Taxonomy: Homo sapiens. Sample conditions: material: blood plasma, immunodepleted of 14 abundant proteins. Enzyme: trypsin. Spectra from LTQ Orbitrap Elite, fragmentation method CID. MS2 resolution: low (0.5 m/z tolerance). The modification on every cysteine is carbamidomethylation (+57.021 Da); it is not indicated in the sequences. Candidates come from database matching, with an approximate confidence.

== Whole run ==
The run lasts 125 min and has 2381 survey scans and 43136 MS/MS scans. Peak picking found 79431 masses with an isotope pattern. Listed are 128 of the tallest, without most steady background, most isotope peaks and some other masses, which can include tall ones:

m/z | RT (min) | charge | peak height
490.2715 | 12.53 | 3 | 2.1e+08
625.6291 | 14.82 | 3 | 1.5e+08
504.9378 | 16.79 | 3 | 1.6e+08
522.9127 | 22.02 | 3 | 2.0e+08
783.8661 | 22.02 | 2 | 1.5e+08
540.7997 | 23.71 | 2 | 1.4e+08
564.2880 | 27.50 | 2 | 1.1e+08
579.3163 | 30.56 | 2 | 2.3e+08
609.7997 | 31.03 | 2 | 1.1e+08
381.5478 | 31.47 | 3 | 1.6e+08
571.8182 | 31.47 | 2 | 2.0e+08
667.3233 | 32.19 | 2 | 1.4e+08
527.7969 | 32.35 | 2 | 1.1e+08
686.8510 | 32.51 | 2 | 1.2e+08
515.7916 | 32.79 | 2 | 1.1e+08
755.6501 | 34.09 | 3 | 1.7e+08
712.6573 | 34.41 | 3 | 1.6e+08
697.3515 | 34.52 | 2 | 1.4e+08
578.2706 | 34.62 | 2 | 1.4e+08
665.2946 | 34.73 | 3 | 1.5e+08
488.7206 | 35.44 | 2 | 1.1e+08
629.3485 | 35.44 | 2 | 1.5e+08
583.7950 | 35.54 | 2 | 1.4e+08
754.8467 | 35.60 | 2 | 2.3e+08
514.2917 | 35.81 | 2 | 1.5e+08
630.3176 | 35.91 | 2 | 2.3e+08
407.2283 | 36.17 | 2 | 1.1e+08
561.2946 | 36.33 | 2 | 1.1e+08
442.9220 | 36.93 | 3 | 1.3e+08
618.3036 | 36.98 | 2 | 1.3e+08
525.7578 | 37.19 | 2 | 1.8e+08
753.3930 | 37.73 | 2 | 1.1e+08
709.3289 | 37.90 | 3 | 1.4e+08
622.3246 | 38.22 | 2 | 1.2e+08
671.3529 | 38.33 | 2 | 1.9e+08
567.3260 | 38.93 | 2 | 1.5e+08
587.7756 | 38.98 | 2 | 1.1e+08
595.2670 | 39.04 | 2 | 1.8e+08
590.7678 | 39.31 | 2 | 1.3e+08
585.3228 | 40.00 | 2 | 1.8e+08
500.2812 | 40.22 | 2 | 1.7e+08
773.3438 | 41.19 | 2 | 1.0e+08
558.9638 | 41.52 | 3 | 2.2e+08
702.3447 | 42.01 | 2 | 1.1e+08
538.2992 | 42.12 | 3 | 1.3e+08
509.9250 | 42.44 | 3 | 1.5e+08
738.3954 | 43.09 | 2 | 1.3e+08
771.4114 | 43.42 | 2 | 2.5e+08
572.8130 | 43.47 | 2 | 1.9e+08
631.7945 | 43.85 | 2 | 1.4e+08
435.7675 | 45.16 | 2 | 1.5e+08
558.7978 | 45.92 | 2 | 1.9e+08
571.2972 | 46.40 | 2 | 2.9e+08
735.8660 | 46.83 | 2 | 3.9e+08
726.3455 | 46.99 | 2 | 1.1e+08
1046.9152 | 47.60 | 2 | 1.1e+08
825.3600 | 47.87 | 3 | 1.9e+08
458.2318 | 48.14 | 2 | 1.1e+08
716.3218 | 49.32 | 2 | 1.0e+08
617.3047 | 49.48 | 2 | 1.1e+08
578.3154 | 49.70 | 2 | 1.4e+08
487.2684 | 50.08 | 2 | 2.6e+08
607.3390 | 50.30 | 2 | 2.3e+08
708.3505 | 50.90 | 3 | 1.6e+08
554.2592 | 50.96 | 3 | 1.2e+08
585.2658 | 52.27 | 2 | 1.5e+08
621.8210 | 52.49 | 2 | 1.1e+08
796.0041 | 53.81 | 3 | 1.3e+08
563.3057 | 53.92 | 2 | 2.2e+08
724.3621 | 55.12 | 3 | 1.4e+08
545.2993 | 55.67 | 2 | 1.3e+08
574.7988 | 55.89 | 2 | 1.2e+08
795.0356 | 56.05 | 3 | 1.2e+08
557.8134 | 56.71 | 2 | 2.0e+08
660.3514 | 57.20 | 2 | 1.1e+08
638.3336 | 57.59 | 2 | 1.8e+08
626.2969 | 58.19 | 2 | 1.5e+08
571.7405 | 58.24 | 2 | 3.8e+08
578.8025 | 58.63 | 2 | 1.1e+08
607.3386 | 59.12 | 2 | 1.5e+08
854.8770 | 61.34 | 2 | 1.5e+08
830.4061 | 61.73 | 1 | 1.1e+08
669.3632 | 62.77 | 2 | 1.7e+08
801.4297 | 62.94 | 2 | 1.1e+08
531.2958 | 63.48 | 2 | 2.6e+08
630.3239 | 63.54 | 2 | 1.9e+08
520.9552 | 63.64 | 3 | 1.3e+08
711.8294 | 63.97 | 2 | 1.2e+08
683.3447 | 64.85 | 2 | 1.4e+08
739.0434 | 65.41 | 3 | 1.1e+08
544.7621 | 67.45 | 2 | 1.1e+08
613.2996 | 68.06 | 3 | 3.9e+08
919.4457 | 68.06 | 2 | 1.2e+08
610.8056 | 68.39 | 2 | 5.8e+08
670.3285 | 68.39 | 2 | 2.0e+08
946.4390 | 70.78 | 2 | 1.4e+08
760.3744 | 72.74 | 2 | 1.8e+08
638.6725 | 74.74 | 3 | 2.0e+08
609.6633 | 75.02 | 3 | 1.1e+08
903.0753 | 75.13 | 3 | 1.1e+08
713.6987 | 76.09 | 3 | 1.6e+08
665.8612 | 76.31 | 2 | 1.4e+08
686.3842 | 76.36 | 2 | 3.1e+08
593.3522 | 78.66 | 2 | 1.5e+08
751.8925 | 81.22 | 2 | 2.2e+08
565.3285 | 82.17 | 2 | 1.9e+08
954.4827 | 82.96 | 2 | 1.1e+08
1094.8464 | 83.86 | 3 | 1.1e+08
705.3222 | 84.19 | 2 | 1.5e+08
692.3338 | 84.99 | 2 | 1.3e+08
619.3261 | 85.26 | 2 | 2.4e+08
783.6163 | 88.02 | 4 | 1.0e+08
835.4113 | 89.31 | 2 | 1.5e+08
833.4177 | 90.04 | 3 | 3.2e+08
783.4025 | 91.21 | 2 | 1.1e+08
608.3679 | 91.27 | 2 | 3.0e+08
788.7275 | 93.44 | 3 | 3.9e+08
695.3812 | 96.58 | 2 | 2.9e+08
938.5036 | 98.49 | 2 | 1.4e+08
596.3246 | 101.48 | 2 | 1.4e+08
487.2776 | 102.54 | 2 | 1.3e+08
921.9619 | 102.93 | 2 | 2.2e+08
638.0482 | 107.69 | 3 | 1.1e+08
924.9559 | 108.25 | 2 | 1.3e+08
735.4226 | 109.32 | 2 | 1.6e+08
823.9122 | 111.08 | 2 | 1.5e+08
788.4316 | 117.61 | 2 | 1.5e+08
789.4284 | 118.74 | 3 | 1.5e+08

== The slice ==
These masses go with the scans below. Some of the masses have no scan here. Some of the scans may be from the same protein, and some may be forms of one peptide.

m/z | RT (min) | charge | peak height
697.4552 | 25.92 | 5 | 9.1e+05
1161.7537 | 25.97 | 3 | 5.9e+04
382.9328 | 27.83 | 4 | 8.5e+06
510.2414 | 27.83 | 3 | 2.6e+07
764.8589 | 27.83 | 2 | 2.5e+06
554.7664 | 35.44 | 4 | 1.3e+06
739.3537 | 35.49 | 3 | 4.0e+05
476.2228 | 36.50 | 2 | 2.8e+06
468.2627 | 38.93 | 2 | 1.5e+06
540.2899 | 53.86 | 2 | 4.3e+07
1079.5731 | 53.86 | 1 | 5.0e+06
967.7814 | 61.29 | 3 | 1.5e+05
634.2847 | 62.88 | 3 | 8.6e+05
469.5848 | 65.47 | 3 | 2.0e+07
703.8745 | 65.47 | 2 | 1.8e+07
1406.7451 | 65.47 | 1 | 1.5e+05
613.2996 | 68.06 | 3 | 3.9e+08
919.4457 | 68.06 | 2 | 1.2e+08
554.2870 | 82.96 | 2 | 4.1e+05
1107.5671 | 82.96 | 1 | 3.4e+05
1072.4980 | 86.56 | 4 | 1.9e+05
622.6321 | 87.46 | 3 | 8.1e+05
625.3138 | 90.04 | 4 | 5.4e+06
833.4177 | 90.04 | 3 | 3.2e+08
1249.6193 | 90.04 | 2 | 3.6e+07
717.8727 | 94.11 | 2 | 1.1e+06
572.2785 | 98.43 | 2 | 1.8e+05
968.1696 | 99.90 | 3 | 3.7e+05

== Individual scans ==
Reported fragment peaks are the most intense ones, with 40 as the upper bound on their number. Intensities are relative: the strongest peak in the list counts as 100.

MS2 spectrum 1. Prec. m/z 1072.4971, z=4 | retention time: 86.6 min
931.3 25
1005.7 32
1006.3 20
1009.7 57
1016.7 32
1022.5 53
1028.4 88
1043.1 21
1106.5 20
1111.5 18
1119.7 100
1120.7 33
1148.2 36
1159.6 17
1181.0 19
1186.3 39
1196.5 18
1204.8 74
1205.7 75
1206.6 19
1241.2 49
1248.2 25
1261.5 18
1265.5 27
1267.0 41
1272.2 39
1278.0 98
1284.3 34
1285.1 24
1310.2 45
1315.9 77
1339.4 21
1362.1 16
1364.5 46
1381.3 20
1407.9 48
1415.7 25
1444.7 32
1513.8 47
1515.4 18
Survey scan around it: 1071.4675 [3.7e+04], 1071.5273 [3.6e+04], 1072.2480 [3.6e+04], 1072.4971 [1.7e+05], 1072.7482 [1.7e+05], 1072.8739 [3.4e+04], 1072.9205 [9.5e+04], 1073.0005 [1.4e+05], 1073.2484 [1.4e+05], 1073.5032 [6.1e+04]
ID: VDGALCMEKSLGPNSCSANGPGLYLIHGPNLYCYSDVEK picked at isotope +1
Chance of being right: 50%
Alternatives: VDGALCMEKSLGPNSCSAN(deam)GPGLYLIHGPNLYCYSDVEK (35%)
Peak labels (first sequence):
1028.4	y28+++
1119.7	y19++
1148.2	y20++
1159.6	y9-NH3+
1261.5	b12+
1278.0	y34+++
1284.3	y23++
1364.5	y24++
1407.9	y25++
1444.7	y12+

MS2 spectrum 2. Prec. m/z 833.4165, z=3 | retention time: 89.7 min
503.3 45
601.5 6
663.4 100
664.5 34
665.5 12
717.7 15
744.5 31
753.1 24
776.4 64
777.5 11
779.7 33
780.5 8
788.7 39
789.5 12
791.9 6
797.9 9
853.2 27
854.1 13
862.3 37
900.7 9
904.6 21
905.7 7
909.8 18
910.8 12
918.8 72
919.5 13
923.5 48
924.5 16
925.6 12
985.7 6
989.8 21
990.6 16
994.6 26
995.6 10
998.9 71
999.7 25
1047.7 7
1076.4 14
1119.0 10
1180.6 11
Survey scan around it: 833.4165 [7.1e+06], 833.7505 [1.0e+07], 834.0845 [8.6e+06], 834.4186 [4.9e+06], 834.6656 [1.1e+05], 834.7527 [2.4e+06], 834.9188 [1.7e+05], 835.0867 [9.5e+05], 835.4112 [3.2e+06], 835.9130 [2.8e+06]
ID: EVGTPHGIILDSVDAAFICPGSSR
Chance of being right: 90%
Peak labels:
503.3	y5+
601.5	b12-H2O++
663.4	y6+
664.5	y6+ isotope
717.7	b14++
753.1	b15++
776.4	y7+
777.5	y7+ isotope
779.7	b16-H2O++
788.7	b16++
797.9	y15++
853.2	b17-H2O++
862.3	b17++
904.6	b9+
905.7	b9+ isotope
909.8	b18-H2O++
918.8	b18++
923.5	y8+
924.5	y8+ isotope
994.6	y9+
995.6	y9+ isotope
998.9	b19++
1119.0	b22++
1180.6	y11+

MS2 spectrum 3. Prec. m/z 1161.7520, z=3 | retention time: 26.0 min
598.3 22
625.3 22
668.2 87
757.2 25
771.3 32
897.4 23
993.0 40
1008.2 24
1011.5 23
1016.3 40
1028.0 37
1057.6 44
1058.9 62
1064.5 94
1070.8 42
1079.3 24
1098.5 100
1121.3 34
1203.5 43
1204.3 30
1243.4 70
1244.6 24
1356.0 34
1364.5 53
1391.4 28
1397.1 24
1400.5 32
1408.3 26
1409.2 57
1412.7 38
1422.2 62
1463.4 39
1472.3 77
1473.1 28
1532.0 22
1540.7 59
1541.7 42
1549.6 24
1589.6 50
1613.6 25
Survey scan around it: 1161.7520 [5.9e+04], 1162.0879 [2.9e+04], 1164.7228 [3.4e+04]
ID: CDQHTDCYSCTANTNDCHWCNDHCVPR
Chance of being right: 90%
Peak labels:
625.3	b5-NH3+
668.2	y5+
757.2	b6+
897.4	y7+
993.0	y15++
1057.6	y8+
1079.3	y17++
1121.3	b18++
1243.4	y9+
1244.6	y9+ isotope
1364.5	y21++
1408.3	b22++
1472.3	y23++
1532.0	y24-H2O++ or y24-NH3++
1540.7	y11+ or y24++
1613.6	b13+

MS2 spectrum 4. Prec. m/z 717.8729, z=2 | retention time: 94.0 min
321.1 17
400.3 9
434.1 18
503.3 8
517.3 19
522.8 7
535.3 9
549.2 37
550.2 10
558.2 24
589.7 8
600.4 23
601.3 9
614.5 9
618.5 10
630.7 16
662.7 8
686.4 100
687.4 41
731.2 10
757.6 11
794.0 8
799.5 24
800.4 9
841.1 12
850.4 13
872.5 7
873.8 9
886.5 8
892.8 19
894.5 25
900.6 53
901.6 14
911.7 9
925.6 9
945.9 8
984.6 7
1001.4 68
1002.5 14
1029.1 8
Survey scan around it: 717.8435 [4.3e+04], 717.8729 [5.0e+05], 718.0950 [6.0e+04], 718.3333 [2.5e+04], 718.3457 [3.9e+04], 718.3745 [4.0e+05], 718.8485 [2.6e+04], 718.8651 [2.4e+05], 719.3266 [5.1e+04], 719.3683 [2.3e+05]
ID: (fo)-YEITTIHNLFR
Chance of being right: 85%
Peak labels:
321.1	b2+
400.3	y6++
434.1	b3+
517.3	b4-H2O+
535.3	b4+
549.2	y4+
550.2	y4+ isotope
686.4	y5+
687.4	y5+ isotope
799.5	y6+
800.4	y6+ isotope
886.5	b7+
900.6	y7+
901.6	y7+ isotope
984.6	y8-NH3+
1001.4	y8+
1002.5	y8+ isotope

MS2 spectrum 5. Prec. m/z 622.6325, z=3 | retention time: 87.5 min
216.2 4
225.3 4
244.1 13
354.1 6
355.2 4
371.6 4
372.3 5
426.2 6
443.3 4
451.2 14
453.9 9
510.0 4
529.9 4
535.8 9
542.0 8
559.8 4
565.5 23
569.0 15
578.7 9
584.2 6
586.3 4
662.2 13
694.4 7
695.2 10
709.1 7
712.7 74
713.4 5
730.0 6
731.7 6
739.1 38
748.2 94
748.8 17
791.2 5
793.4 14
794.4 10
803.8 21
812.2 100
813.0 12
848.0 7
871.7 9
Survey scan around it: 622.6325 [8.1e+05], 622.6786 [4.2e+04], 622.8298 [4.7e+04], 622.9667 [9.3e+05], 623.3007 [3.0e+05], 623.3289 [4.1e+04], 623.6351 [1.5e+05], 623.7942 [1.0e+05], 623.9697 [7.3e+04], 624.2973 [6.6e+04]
ID: (fo)-SGAQATWTELPWPHEK
Chance of being right: 60%
Alternatives: S(fo)GAQATWTELPWPHEK (20%)
The peaks do not settle the modification site.
Peak labels (first sequence):
216.2	a3+
244.1	b3+
354.1	b4-H2O+
372.3	b4+
426.2	b5-NH3+
443.3	b5+
453.9	y7++
542.0	y13+++
565.5	y14+++
569.0	y9++
662.2	y10++
712.7	y11++
739.1	y12-H2O++
748.2	y12++
793.4	y6+
812.2	y13++

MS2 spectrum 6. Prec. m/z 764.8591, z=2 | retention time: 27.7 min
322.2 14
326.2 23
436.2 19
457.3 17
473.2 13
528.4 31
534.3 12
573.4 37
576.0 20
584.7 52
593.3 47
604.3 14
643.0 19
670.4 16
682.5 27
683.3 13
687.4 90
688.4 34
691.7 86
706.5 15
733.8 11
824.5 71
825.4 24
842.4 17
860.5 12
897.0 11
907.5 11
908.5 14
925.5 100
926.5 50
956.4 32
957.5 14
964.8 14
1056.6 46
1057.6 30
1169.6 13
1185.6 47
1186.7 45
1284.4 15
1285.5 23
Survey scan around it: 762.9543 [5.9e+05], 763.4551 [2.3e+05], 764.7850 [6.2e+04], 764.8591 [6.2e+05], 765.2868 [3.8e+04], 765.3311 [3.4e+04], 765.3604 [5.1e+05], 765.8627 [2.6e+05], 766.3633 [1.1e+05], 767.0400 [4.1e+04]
ID: FPVEMTHNHNFR
Chance of being right: 99%
Peak labels:
322.2	y2+
326.2	b3-H2O+
436.2	y3+
473.2	b4+
573.4	y4+
593.3	y9++
604.3	b5+
643.0	y10++
670.4	y5-NH3+
682.5	y11-H2O++
687.4	y5+
688.4	y5+ isotope
691.7	y11++
824.5	y6+
825.4	y6+ isotope
842.4	b7+
907.5	y7-H2O+
908.5	y7-NH3+
925.5	y7+
926.5	y7+ isotope
956.4	b8+
957.5	b8+ isotope
1056.6	y8+
1057.6	y8+ isotope
1185.6	y9+

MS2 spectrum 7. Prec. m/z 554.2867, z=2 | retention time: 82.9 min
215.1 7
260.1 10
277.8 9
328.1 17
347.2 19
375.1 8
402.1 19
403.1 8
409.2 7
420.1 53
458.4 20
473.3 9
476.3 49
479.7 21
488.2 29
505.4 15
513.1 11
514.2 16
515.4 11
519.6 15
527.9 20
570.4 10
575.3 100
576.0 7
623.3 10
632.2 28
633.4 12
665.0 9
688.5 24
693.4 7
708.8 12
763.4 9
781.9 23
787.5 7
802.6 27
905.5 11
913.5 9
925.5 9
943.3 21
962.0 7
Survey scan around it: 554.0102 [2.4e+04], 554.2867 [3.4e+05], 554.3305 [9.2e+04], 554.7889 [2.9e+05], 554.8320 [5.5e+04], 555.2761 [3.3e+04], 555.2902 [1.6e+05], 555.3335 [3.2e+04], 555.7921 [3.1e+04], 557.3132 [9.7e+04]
ID: (fo)-NYNLVESLK
Chance of being right: 90%
Peak labels:
260.1	y2+
347.2	y3+
402.1	b3-H2O+
420.1	b3+
476.3	y4+
575.3	y5+
632.2	b5+
633.4	b5+ isotope
688.5	y6+

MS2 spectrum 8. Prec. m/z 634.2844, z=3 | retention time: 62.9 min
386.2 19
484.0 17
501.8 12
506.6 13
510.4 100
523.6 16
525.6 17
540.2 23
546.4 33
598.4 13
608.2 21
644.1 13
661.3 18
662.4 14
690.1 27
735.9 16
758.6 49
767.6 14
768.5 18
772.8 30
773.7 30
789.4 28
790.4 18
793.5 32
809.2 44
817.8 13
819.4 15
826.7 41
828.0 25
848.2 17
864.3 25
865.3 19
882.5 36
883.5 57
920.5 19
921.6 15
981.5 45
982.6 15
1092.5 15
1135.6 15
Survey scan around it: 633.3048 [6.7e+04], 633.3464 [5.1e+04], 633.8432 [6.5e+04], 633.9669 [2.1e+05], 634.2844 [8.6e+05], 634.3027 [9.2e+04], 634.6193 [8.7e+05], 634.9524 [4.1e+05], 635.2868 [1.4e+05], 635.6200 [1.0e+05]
ID: (fo)-QQTHMLDVMQDHFSR
Chance of being right: 80%
Peak labels:
386.2	b3+
510.4	y8++
546.4	y4+
661.3	y5+
690.1	y11++
758.6	y12++
789.4	y6+
790.4	y6+ isotope
809.2	y13++
882.5	b7+
920.5	y7+
981.5	b8+
982.6	b8+ isotope

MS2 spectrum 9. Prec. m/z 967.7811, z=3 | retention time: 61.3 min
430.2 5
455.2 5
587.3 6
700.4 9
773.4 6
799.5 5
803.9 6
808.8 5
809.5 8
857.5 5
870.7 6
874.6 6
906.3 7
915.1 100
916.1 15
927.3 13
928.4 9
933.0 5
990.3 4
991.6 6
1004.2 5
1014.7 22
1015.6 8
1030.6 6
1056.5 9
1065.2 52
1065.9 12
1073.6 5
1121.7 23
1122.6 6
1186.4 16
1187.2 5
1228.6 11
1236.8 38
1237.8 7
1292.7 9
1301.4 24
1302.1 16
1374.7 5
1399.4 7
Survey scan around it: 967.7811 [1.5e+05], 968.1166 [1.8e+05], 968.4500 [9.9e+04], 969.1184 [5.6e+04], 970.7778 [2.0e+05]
ID: NWETEITAQPDGGKTENCAVLSGAAN(-nh3)GK
Chance of being right: 65%
Peak labels:
430.2	b3+
587.3	y7+
700.4	y8+
773.4	b6+
799.5	y9+
874.6	b7+
915.1	y19++
1014.7	y21++
1030.6	y11+
1065.2	y22++
1073.6	b9+
1121.7	y23++
1186.4	y24++
1236.8	y25++
1301.4	y26++ or b25++
1374.7	y14+

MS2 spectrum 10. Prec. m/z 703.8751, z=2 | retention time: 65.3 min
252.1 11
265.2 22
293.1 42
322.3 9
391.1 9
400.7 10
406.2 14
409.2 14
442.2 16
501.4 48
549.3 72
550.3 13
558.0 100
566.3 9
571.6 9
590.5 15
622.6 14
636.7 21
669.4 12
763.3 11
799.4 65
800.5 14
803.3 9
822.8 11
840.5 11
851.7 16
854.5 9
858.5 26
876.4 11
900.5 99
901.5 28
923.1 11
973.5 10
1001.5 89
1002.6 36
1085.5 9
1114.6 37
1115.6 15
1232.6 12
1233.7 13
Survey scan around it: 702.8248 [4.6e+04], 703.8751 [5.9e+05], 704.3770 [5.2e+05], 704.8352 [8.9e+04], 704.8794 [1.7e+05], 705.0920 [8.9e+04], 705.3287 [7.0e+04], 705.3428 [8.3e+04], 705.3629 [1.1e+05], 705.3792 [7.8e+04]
Compared with scan 4, the neutral mass is about 28.00 Da lighter. Shared peaks include scan 4's y4+, y6+, y6++, y7+ and y8+. Shifted by that mass: that scan's b2+ to 293.1, b3+ to 406.2, b7+ to 858.5.
ID: YEITTIHNLFR
Chance of being right: 99%
Peak labels:
265.2	a2+
293.1	b2+
322.3	y2+
400.7	y6++
406.2	b3+
501.4	y8++
549.3	y4+
550.3	y4+ isotope
558.0	y9++
622.6	y10++
669.4	y5-NH3+
799.4	y6+
800.5	y6+ isotope
840.5	b7-H2O+
858.5	b7+
900.5	y7+
901.5	y7+ isotope
1001.5	y8+
1002.6	y8+ isotope
1085.5	b9+
1114.6	y9+
1115.6	y9+ isotope
1232.6	b10+

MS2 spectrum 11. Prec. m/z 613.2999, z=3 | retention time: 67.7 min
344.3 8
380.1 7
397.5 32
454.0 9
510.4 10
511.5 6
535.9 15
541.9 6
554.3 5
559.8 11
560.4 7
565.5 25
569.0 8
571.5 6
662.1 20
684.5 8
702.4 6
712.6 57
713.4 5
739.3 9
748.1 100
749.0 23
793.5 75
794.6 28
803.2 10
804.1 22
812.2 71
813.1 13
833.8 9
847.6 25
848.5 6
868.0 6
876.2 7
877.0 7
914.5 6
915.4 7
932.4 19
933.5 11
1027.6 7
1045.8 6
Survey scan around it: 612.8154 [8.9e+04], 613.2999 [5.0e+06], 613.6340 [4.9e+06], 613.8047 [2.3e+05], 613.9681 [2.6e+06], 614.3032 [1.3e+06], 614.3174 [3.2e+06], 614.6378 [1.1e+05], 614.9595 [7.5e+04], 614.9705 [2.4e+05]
ID: SGAQATWTELPWPHEK
Chance of being right: 99%
Peak labels:
344.3	b4+
397.5	y6++
454.0	y7++
510.4	y4+
541.9	y13+++
565.5	y14+++
569.0	y9++
662.1	y10++
684.5	b7-H2O+
702.4	b7+
712.6	y11++
748.1	y12++
793.5	y6+
794.6	y6+ isotope
803.2	y13-H2O++ or b8+
812.2	y13++
847.6	y14++
876.2	y15++
914.5	b9-H2O+
915.4	b9-NH3+
932.4	b9+
933.5	b9+ isotope
1027.6	b10-H2O+
1045.8	b10+

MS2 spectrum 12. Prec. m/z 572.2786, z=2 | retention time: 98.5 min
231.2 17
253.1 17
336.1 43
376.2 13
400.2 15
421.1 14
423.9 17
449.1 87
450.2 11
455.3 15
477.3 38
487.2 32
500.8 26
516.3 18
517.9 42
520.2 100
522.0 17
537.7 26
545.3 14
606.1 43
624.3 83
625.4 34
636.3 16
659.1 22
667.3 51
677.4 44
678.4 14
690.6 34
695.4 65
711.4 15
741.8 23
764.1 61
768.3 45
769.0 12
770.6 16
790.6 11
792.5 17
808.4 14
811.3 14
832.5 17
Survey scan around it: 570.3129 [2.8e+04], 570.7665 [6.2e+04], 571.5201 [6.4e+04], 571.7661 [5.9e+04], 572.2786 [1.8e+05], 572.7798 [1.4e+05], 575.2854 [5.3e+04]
ID: (fo)-CFLAFTQTK
Chance of being right: 90%
Peak labels:
336.1	b2+
376.2	y3+
421.1	a3+
449.1	b3+
450.2	b3+ isotope
477.3	y4+
520.2	b4+
624.3	y5+
625.4	y5+ isotope
667.3	b5+
695.4	y6+
768.3	b6+
808.4	y7+

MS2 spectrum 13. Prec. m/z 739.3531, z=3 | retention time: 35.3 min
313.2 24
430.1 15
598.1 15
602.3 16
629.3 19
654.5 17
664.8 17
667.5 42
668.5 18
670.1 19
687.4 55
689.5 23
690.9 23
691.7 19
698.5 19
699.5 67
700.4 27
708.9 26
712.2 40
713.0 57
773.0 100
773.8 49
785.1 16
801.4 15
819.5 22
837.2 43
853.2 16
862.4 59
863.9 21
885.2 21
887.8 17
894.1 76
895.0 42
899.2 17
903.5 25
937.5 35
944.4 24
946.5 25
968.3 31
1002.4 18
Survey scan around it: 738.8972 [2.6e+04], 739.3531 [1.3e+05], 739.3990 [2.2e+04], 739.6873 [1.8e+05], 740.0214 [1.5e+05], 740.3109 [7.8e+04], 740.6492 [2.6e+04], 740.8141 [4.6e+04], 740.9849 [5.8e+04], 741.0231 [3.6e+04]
ID: GSWVNKFPVEM(ox)THNHNFR
Chance of being right: 90%
Peak labels:
313.2	b3-H2O+
430.1	b4+
687.4	y5+
699.5	y11++
773.0	y12++
801.4	b7-H2O+
819.5	b7+
837.2	y13++
894.1	y14++

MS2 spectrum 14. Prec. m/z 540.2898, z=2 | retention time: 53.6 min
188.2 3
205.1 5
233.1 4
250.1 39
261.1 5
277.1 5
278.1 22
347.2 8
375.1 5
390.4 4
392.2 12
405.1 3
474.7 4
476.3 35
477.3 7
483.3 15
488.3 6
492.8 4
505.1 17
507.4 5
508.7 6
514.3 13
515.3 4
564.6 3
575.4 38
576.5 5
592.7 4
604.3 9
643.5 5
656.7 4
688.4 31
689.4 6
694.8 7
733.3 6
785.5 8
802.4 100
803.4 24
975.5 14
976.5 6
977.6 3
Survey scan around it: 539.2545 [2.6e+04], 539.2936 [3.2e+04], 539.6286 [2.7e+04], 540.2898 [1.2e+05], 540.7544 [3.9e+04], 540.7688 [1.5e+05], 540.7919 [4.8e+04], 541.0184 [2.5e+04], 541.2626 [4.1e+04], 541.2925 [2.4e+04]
Relative to scan 7, the neutral mass is about 27.99 Da lighter. Recurring here: scan 7's y3+, y4+, y5+ and y6+. Shifted by that mass: scan 7's b3+ to 392.2, b5+ to 604.3.
ID: NYNLVESLK
Chance of being right: 99%
Peak labels:
250.1	a2+
261.1	b2-NH3+
278.1	b2+
347.2	y3+
375.1	b3-NH3+
392.2	b3+
476.3	y4+
483.3	y8++
488.3	b4-NH3+
505.1	b4+
575.4	y5+
576.5	y5+ isotope
604.3	b5+
688.4	y6+
689.4	y6+ isotope
733.3	b6+
785.5	y7-NH3+
802.4	y7+
803.4	y7+ isotope

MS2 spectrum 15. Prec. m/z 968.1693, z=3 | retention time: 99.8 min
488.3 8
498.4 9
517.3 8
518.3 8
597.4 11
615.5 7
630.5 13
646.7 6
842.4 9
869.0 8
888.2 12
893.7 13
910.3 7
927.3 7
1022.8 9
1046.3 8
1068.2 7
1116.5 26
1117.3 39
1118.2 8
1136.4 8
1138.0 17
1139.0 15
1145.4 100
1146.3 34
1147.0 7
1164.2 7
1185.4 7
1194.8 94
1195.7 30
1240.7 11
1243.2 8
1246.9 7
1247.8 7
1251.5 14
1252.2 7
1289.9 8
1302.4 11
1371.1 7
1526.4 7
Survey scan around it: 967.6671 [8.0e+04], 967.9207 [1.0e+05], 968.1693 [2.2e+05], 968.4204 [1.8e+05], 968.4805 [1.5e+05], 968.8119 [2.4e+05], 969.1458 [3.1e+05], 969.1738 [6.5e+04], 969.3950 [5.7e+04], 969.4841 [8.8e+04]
ID: unassigned

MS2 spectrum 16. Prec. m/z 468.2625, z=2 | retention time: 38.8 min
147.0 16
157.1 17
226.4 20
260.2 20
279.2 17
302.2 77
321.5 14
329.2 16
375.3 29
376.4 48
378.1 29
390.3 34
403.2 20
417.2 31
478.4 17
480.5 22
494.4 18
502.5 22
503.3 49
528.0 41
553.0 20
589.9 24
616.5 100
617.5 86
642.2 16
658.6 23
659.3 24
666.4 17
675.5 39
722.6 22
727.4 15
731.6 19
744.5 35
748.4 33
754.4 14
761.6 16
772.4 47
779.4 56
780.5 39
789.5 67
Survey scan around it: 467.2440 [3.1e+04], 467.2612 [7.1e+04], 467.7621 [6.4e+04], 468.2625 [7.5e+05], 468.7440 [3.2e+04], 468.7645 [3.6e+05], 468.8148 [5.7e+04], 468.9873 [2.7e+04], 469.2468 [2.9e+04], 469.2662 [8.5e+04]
ID: (fo)-KYNELLK
Chance of being right: 90%
Peak labels:
147.0	y1+
157.1	b1+
260.2	y2+
302.2	b2-H2O+
390.3	y6++
417.2	b3-NH3+
502.5	y4+
616.5	y5+
659.3	b5-NH3+
761.6	y6-H2O+ or a6+
779.4	y6+
789.5	b6+

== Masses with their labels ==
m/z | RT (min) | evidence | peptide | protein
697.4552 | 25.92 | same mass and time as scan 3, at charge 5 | CDQHTDCYSCTANTNDCHWCNDHCVPR | ATRN
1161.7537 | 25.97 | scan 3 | CDQHTDCYSCTANTNDCHWCNDHCVPR | ATRN
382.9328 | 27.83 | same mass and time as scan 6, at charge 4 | FPVEMTHNHNFR | SERPIND1
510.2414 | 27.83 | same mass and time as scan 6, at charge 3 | FPVEMTHNHNFR | SERPIND1
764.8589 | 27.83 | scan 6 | FPVEMTHNHNFR | SERPIND1
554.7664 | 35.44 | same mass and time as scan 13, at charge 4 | GSWVNKFPVEM(ox)THNHNFR | SERPIND1
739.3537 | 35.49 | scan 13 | GSWVNKFPVEM(ox)THNHNFR | SERPIND1
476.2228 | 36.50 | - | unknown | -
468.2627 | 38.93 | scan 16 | (fo)-KYNELLK | CLU
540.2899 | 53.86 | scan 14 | NYNLVESLK | SERPIND1
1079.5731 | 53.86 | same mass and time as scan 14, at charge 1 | NYNLVESLK | SERPIND1
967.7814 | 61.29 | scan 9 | NWETEITAQPDGGKTENCAVLSGAAN(-nh3)GK (uncertain) | CLEC3B, if the peptide is right
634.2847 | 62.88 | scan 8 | (fo)-QQTHMLDVMQDHFSR (uncertain) | CLU, if the peptide is right
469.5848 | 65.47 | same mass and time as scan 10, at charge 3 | YEITTIHNLFR | SERPIND1
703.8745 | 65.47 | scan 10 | YEITTIHNLFR | SERPIND1
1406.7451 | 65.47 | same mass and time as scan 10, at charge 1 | YEITTIHNLFR | SERPIND1
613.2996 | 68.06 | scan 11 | SGAQATWTELPWPHEK | HPX
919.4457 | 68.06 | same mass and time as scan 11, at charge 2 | SGAQATWTELPWPHEK | HPX
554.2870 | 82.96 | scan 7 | (fo)-NYNLVESLK | SERPIND1
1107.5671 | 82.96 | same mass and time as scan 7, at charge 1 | (fo)-NYNLVESLK | SERPIND1
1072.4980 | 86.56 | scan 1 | VDGALCMEKSLGPNSCSANGPGLYLIHGPNLYCYSDVEK picked at isotope +1 (modification uncertain) | HPX
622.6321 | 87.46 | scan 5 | (fo)-SGAQATWTELPWPHEK (uncertain) | HPX, if the peptide is right
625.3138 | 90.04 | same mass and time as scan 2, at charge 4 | EVGTPHGIILDSVDAAFICPGSSR | HPX
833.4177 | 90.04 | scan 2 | EVGTPHGIILDSVDAAFICPGSSR | HPX
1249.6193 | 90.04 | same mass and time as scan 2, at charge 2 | EVGTPHGIILDSVDAAFICPGSSR | HPX
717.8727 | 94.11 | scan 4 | (fo)-YEITTIHNLFR | SERPIND1
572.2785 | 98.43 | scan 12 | (fo)-CFLAFTQTK | CLEC3B
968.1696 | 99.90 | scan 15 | unknown | -

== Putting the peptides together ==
- Scans 1, 2 and 11: 3 peptides of Hemopexin (HPX, P02790). These scans cover residues 348-371 and 387-441 of its 462 residues. Scan 5 may belong here too.
- Scans 4, 6, 7, 10, 13 and 14: 4 peptides of Heparin cofactor 2 (SERPIND1, P05546). These scans cover residues 193-203, 297-314 and 402-410 of its 499 residues.